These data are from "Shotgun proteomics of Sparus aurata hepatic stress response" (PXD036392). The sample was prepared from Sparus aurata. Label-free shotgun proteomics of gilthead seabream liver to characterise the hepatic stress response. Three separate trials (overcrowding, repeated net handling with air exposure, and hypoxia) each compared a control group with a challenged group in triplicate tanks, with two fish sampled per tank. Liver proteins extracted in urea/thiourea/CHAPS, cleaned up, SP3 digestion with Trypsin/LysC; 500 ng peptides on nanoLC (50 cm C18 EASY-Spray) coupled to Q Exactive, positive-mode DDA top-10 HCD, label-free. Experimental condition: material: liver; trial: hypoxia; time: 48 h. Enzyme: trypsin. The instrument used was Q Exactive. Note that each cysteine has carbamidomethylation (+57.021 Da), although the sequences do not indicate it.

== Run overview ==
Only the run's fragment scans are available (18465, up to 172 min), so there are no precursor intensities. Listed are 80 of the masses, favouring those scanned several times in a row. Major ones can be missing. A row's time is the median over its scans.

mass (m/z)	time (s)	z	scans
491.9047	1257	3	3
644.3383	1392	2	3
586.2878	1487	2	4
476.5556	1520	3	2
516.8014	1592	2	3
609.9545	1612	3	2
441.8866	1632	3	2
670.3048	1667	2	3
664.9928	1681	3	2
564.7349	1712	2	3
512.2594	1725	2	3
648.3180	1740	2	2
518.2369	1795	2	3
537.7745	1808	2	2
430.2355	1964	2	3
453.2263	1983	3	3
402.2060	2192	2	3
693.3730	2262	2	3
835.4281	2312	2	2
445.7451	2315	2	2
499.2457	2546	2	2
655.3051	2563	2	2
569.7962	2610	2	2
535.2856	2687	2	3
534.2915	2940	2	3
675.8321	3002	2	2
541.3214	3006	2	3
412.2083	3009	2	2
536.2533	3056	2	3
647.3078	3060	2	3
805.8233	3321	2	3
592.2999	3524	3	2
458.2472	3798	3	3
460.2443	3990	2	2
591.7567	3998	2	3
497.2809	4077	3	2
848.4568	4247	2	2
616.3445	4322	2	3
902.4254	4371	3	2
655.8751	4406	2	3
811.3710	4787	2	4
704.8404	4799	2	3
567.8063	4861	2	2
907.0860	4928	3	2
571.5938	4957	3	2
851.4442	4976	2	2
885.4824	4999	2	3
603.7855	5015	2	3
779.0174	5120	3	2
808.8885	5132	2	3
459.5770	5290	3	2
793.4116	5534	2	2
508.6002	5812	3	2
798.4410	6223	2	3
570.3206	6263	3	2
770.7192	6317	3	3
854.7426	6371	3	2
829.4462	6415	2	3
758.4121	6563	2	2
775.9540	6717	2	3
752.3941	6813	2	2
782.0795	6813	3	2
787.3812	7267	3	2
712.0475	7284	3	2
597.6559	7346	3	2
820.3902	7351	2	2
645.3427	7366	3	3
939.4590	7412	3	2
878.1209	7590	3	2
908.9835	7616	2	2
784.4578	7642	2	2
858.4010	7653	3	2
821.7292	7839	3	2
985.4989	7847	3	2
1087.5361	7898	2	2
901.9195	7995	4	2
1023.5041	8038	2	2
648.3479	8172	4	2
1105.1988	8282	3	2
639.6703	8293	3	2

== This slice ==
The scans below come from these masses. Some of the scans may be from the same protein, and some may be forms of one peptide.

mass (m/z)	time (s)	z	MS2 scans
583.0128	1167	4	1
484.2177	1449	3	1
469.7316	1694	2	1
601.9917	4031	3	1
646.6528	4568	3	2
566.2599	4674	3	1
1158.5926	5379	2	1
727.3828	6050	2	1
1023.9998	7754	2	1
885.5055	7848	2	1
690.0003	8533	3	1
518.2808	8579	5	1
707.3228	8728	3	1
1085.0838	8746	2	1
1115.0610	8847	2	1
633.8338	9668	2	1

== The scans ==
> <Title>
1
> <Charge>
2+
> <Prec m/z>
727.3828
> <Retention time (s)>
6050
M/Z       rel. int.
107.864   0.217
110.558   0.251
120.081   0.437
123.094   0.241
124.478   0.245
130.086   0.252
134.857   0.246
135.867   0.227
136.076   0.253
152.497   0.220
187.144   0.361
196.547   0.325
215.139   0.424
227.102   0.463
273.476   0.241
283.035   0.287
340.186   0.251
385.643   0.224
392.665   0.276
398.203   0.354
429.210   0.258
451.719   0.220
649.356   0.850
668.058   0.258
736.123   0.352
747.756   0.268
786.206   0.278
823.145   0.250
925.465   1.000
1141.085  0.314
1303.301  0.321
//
Peptide: ITNSLFEPELYK - strong
Assignments: 649.356 [y5], 925.465 [y7], 215.139 [b2], 130.086 [y1-NH3], 398.203 [b4-H2O], 187.144 [a2], 340.186 [internal-PEL], 120.081 [F immonium], 136.076 [Y immonium]

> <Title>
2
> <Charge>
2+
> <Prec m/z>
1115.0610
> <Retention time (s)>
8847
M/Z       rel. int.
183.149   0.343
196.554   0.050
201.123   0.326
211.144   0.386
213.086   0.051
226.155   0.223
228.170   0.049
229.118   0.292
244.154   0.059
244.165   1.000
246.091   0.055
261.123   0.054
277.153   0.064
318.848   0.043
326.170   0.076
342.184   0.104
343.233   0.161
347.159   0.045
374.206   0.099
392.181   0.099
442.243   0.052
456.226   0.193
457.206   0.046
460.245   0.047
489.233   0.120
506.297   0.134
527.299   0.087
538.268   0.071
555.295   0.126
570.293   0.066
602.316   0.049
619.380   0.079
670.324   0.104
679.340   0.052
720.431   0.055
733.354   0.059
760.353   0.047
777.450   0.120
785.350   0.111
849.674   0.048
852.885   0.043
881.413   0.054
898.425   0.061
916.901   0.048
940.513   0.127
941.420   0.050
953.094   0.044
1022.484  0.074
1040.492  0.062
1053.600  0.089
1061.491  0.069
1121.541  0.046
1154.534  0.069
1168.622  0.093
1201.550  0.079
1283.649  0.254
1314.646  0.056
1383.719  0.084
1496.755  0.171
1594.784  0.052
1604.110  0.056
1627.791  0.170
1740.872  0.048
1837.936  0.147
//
Peptide: DLYPLMNVDDLYGTLYVPK - very strong
Assignments: 244.165 [y2], 343.233 [y3], 506.297 [y4], 619.380 [y5], 720.431 [y6], 777.450 [y7], 940.513 [y8], 1053.600 [y9], 527.299 [y9^2], 1168.622 [y10], 1283.649 [y11], 1496.755 [y13], 1627.791 [y14], 1740.872 [y15], 1837.936 [y16], 229.118 [b2], 392.181 [b3], 489.233 [b4], 602.316 [b5], 733.354 [b6], 1061.491 [b9], 226.155 [y2-H2O], 201.123 [a2], 183.149 [internal-PL-CO], 211.144 [internal-PL], 246.091 [internal-MN], 261.123 [internal-YP], 277.153 [internal-LY], 342.184 [internal-PLM], 374.206 [internal-LYP], 456.226 [internal-PLMN], 555.295 [internal-PLMNV], 670.324 [internal-PLMNVD]

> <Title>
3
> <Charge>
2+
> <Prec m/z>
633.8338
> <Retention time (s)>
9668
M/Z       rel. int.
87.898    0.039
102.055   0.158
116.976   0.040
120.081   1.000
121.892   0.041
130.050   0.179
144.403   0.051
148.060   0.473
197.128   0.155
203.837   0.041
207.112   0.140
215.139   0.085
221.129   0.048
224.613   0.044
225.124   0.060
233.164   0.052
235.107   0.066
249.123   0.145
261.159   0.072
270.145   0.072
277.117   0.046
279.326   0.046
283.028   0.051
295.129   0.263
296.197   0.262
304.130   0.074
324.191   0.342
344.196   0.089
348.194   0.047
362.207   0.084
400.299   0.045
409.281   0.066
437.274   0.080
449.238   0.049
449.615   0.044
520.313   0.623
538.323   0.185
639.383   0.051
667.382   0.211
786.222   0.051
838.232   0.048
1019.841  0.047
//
Peptide: [Gln->pyro-Glu]-QIVLTFLSSFE - very strong
Assignments: 148.060 [y1], 295.129 [y2], 225.124 [b2], 324.191 [b3], 437.274 [b4], 538.323 [b5], 130.050 [y1-H2O], 277.117 [y2-H2O], 207.112 [b2-H2O], 520.313 [b5-H2O], 667.382 [b6-H2O], 197.128 [a2], 296.197 [a3], 409.281 [a4], 215.139 [internal-LT], 221.129 [internal-TF-CO], 233.164 [internal-FL-CO], 235.107 [internal-SF], 249.123 [internal-TF], 261.159 [internal-FL], 344.196 [internal-LTF-H2O], 348.194 [internal-FLS], 362.207 [internal-LTF], 449.238 [internal-TFLS], 102.055 [E immonium], 120.081 [F immonium]

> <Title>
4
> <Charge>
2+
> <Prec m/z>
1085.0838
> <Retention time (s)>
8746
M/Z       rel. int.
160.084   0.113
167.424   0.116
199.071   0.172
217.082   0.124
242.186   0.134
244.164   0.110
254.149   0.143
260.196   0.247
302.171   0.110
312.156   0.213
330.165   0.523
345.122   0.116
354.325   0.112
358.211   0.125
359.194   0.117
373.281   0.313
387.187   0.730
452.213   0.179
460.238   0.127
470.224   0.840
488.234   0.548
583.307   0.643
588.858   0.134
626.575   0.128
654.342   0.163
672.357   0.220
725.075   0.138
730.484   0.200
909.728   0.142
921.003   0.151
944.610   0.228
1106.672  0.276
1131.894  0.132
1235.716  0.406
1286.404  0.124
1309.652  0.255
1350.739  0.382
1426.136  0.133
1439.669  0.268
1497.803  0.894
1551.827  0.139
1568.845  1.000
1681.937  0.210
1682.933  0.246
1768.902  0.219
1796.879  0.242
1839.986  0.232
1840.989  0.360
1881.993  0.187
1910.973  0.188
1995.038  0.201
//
Peptide: [Acetyl]-SSLGTLAFDEYGRPFIIIK - very strong
Assignments: 260.196 [y2], 373.281 [y3], 730.484 [y6], 1106.672 [y9], 1235.716 [y10], 1350.739 [y11], 1497.803 [y12], 1568.845 [y13], 1681.937 [y14], 1839.986 [y16], 217.082 [b2], 330.165 [b3], 387.187 [b4], 488.234 [b5], 672.357 [b7], 1439.669 [b13], 1796.879 [b16], 242.186 [y2-H2O], 1551.827 [y13-NH3], 199.071 [b2-H2O], 312.156 [b3-H2O], 470.224 [b5-H2O], 583.307 [b6-H2O], 654.342 [b7-H2O], 302.171 [a3], 359.194 [a4], 460.238 [a5], 358.211 [internal-PFI], 1682.933 [y14 iso1], 1840.989 [y16 iso1]

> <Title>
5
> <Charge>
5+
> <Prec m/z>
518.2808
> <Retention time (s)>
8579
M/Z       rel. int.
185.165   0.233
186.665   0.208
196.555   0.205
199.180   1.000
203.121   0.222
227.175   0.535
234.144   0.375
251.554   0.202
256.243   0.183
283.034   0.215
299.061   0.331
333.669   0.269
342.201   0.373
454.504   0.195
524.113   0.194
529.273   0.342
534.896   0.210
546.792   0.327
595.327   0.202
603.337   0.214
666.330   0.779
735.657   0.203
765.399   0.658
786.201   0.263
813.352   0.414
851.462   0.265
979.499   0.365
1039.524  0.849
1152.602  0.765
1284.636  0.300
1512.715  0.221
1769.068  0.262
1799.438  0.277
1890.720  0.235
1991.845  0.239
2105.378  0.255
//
Peptide: LLIDTAHSMGIMVLLDVVHSHASK - strong
Assignments: 234.144 [y2], 529.273 [y5], 666.330 [y6], 333.669 [y6^2], 765.399 [y7], 979.499 [y9], 546.792 [y10^2], 603.337 [y11^2], 227.175 [b2], 851.462 [b8], 1039.524 [b10], 1152.602 [b11], 199.180 [a2], 342.201 [internal-LID]

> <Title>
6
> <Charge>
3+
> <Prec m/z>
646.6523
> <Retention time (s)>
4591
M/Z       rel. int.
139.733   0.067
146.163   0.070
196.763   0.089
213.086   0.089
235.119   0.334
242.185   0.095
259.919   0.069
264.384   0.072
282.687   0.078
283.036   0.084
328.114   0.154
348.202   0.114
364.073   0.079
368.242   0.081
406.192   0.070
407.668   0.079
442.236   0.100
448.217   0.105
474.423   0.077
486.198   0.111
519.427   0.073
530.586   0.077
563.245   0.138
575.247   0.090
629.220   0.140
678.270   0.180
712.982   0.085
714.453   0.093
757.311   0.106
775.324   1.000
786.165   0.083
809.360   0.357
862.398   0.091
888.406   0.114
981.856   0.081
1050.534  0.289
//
Peptide: LKPHLMSQDIPDDWDK - strong
Assignments: 448.217 [y3], 563.245 [y4], 678.270 [y5], 775.324 [y6], 888.406 [y7], 242.185 [b2], 1050.534 [b9], 757.311 [y6-H2O], 213.086 [internal-PD], 235.119 [internal-PH], 328.114 [internal-PDD], 348.202 [internal-PHL], 629.220 [internal-PDDWD]

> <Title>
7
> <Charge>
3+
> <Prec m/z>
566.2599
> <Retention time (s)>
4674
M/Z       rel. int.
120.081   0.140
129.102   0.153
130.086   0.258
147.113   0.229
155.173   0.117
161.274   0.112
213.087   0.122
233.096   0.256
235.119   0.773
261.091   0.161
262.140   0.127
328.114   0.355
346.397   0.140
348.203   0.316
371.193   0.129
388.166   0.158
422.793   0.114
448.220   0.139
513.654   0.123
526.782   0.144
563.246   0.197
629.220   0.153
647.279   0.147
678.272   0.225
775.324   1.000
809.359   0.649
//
Against scan 6, this peptide measures about 241.18 Da lighter. The peaks in common include that scan's y3, y4, y5 and y6. Moved by the same mass: that scan's b9 to 809.359 (b7 here).
Peptide: PHLMSQDIPDDWDK - very strong
Assignments: 147.113 [y1], 262.140 [y2], 448.220 [y3], 563.246 [y4], 678.272 [y5], 775.324 [y6], 388.166 [y6^2], 235.119 [b2], 348.203 [b3], 809.359 [b7], 129.102 [y1-H2O], 130.086 [y1-NH3], 213.087 [internal-PD], 328.114 [internal-PDD], 629.220 [internal-PDDWD]

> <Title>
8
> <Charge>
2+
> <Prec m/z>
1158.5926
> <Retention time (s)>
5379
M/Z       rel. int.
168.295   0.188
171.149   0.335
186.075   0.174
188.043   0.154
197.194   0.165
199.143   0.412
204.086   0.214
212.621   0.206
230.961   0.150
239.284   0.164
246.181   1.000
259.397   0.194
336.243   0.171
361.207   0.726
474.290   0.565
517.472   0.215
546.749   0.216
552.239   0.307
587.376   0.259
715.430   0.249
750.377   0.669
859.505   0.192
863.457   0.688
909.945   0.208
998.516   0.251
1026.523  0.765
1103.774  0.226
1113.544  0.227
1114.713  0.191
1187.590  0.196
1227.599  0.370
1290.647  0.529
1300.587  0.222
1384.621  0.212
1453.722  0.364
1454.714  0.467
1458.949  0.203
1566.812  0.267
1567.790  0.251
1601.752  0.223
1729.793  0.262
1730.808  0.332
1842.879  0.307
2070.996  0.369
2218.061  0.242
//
Peptide: VVLGEHDLYSNSGTEQIIDVK - very strong
Assignments: 246.181 [y2], 361.207 [y3], 474.290 [y4], 587.376 [y5], 715.430 [y6], 1290.647 [y12], 1453.722 [y13], 1566.812 [y14], 909.945 [y16^2], 199.143 [b2], 750.377 [b7], 863.457 [b8], 1026.523 [b9], 1113.544 [b10], 1227.599 [b11], 1601.752 [b15], 1729.793 [b16], 1842.879 [b17], 2070.996 [b19], 171.149 [a2], 1454.714 [y13 iso1], 1730.808 [b16 iso1]

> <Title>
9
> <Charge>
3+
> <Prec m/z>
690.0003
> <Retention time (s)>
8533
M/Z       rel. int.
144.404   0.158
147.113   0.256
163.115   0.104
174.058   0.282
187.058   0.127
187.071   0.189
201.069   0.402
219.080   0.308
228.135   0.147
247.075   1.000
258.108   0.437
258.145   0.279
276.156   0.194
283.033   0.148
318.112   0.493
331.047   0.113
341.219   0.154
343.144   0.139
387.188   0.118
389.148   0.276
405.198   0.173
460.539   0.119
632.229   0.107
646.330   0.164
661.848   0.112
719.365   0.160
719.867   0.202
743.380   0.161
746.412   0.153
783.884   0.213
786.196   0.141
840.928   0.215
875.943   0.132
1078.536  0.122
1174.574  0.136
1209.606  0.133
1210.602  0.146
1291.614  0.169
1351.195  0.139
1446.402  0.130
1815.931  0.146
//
Peptide: MDAAIEDLNQSLNLLEEK + a sodium ion in place of a proton (+21.982 Da) (site open) - strong
Assignments: 147.113 [y1], 276.156 [y2], 1209.606 [y10], 661.848 [y11^2], 719.365 [y12^2], 783.884 [y13^2], 875.943 [y15^2], 247.075 [b2], 318.112 [b3], 389.148 [b4], 258.145 [y2-H2O], 1078.536 [y9-NH3], 219.080 [a2], 187.071 [internal-DA], 228.135 [internal-LN], 258.108 [internal-DAA], 341.219 [internal-LNL], 719.867 [y12^2 iso1], 1210.602 [y10 iso1]

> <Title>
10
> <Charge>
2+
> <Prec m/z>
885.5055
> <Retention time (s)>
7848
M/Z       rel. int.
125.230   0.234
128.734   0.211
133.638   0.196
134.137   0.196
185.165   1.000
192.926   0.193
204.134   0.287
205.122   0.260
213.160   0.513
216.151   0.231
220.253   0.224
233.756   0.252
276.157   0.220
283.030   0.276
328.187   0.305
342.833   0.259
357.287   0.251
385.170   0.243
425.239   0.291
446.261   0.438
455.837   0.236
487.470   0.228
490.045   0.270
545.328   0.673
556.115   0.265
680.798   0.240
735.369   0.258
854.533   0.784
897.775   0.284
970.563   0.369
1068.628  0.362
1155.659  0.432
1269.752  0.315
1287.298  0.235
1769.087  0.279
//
Peptide: VIDSSLSVDPLVVELGK - strong
Assignments: 204.134 [y2], 446.261 [y4], 545.328 [y5], 854.533 [y8], 1068.628 [y10], 1155.659 [y11], 213.160 [b2], 328.187 [b3], 185.165 [a2], 425.239 [internal-VDPL]

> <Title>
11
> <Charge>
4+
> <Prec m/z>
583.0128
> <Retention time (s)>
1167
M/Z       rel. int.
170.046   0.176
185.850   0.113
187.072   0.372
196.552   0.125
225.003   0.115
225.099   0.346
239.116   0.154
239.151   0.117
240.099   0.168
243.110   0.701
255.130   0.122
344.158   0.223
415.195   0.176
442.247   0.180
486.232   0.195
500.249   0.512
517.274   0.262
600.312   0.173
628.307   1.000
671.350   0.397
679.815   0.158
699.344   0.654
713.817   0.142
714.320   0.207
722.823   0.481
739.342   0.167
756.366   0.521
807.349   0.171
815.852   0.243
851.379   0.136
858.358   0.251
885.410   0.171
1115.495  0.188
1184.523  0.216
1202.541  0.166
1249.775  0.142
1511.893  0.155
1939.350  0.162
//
Peptide: VRDEQAGESGSRPEEDTAATHS - strong
Assignments: 243.110 [y2], 344.158 [y3], 415.195 [y4], 486.232 [y5], 722.823 [y14^2], 815.852 [y16^2], 851.379 [y17^2], 1115.495 [y21^2], 500.249 [b4], 628.307 [b5], 699.344 [b6], 756.366 [b7], 885.410 [b8], 225.099 [y2-H2O], 713.817 [y14-H2O^2], 239.151 [b2-NH3], 739.342 [b7-NH3], 600.312 [a5], 671.350 [a6], 187.072 [internal-GE], 239.116 [internal-TH], 714.320 [y14-H2O^2 iso1]

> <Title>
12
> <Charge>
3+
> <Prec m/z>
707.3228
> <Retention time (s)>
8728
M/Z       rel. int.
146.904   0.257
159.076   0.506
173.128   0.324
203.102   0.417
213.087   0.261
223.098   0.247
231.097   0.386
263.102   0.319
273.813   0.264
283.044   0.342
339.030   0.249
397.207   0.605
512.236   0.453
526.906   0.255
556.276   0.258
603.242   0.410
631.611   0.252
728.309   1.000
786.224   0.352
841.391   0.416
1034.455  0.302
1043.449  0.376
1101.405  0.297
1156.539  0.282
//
Peptide: SAFDEAITELDSLSEDSYK - strong
Assignments: 397.207 [y3], 512.236 [y4], 728.309 [y6], 841.391 [y7], 1043.449 [y9], 1156.539 [y10], 159.076 [b2], 603.242 [b6-H2O], 203.102 [internal-TE-CO], 213.087 [internal-TE-H2O], 231.097 [internal-TE], 263.102 [internal-FD]

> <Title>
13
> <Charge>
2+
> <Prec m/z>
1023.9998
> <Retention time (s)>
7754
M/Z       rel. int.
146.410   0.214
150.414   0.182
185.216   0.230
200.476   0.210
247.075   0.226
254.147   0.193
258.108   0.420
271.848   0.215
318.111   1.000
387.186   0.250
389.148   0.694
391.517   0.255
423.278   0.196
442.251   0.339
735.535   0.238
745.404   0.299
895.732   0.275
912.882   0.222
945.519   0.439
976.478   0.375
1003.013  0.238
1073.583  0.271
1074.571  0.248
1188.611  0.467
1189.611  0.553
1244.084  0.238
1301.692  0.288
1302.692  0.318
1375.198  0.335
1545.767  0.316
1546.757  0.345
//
Relative to scan 9, this peptide measures about 20.99 Da lighter. Shared peaks include that scan's b2, b3 and b4. Moved by the same mass: scan 9's y10 to 1188.611.
Peptide: MDAAIEDLN[Deamidated]QSLNLLEEK - strong; else MDAAIEDLNQ[Deamidated]SLNLLEEK - very weak
Same sequence; the site is what is uncertain.
Assignments, assuming the first: 745.404 [y6], 945.519 [y8], 1073.583 [y9], 1188.611 [y10], 1301.692 [y11], 1545.767 [y13], 247.075 [b2], 318.111 [b3], 389.148 [b4], 387.186 [y3-H2O], 258.108 [internal-DAA], 1189.611 [y10 iso1], 1302.692 [y11 iso1], 1546.757 [y13 iso1]

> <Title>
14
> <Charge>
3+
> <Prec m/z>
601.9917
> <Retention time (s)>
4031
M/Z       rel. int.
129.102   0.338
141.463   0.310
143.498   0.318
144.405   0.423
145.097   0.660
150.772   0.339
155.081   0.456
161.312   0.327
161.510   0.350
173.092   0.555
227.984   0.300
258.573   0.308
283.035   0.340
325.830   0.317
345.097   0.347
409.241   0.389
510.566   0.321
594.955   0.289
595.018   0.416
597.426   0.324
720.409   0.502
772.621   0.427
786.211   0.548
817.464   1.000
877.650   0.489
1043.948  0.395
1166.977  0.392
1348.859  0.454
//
Peptide: TATDLATAELPPTHPIR - weak
Assignments: 720.409 [y6], 817.464 [y7], 409.241 [y7^2], 173.092 [b2], 155.081 [b2-H2O], 145.097 [a2]

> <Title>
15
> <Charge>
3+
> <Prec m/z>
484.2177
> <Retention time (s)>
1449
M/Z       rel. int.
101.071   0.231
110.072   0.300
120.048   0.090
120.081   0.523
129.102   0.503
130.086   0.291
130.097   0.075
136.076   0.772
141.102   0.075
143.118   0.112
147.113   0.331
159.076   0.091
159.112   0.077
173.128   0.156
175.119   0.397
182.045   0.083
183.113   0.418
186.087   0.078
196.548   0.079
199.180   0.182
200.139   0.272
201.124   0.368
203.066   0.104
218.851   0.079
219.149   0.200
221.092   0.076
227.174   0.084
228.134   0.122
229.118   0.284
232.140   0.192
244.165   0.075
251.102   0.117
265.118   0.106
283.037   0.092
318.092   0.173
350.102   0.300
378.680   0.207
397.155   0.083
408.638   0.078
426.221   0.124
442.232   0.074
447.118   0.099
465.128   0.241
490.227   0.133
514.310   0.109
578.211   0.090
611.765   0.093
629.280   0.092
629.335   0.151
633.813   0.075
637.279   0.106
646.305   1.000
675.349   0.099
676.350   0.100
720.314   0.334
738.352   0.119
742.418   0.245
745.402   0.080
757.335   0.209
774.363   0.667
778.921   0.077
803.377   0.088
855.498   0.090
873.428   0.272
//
Peptide: LDSDM[Oxidation]VQYGGHGR - very strong
Assignments: 175.119 [y1], 232.140 [y2], 426.221 [y4], 646.305 [y6], 774.363 [y7], 873.428 [y8], 611.765 [y11^2], 229.118 [b2], 578.211 [b5], 629.280 [y6-NH3], 757.335 [y7-NH3], 201.124 [a2], 318.092 [internal-DSD], 350.102 [internal-SDM[Oxidation]], 465.128 [internal-DSDM[Oxidation]], 101.071 [Q immonium], 110.072 [H immonium], 136.076 [Y immonium]

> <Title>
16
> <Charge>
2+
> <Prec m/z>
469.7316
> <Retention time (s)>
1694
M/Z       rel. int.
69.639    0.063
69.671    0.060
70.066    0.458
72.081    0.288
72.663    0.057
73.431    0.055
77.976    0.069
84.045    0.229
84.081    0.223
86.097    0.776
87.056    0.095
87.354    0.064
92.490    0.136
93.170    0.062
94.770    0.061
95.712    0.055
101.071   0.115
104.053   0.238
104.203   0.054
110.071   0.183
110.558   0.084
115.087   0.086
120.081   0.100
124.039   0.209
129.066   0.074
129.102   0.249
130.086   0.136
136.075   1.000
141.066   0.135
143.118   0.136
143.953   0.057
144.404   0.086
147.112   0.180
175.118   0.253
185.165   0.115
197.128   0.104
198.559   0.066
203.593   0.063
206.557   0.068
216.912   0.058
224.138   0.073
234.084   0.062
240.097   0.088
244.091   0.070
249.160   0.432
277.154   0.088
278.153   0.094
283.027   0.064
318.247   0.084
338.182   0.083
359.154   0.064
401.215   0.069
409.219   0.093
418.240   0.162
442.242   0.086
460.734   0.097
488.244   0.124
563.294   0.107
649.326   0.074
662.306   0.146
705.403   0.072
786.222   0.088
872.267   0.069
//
Peptide: not identified

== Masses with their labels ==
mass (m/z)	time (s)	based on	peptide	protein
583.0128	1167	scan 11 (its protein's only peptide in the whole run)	VRDEQAGESGSRPEEDTAATHS	COQ3 (rests on one peptide)
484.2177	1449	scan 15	LDSDM[Oxidation]VQYGGHGR	GBE1
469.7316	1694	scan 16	not assigned	-
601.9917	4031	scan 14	TATDLATAELPPTHPIR (uncertain)	YWHAE, if the peptide is right
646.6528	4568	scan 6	LKPHLMSQDIPDDWDK	P4HB
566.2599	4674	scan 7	PHLMSQDIPDDWDK	P4HB
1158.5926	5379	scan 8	VVLGEHDLYSNSGTEQIIDVK	CELA1
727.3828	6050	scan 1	ITNSLFEPELYK	pa2g4b
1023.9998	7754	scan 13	MDAAIEDLN[Deamidated]QSLNLLEEK (site uncertain)	gstt1a
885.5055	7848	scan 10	VIDSSLSVDPLVVELGK	fkbp11
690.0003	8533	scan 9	MDAAIEDLNQSLNLLEEK with a sodium ion in place of a proton (+21.982 Da); the site is not settled	gstt1a
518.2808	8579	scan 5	LLIDTAHSMGIMVLLDVVHSHASK	GBE1
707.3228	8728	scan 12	SAFDEAITELDSLSEDSYK	YWHAE
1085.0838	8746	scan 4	[Acetyl]-SSLGTLAFDEYGRPFIIIK	CCT5
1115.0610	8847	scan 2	DLYPLMNVDDLYGTLYVPK	SARDH
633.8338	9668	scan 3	[Gln->pyro-Glu]-QIVLTFLSSFE	ATP5F1A

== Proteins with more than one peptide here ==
- Scans 5 and 15: 2 peptides of 1,4-alpha-glucan branching enzyme (GBE1, A0A671V463). These scans cover residues 256-279 and 635-647 of its 689 residues.
- Scans 6 and 7: 2 peptides of Protein disulfide-isomerase (P4HB, A0A671TLY7). These scans cover residues 349-364 of its 513 residues.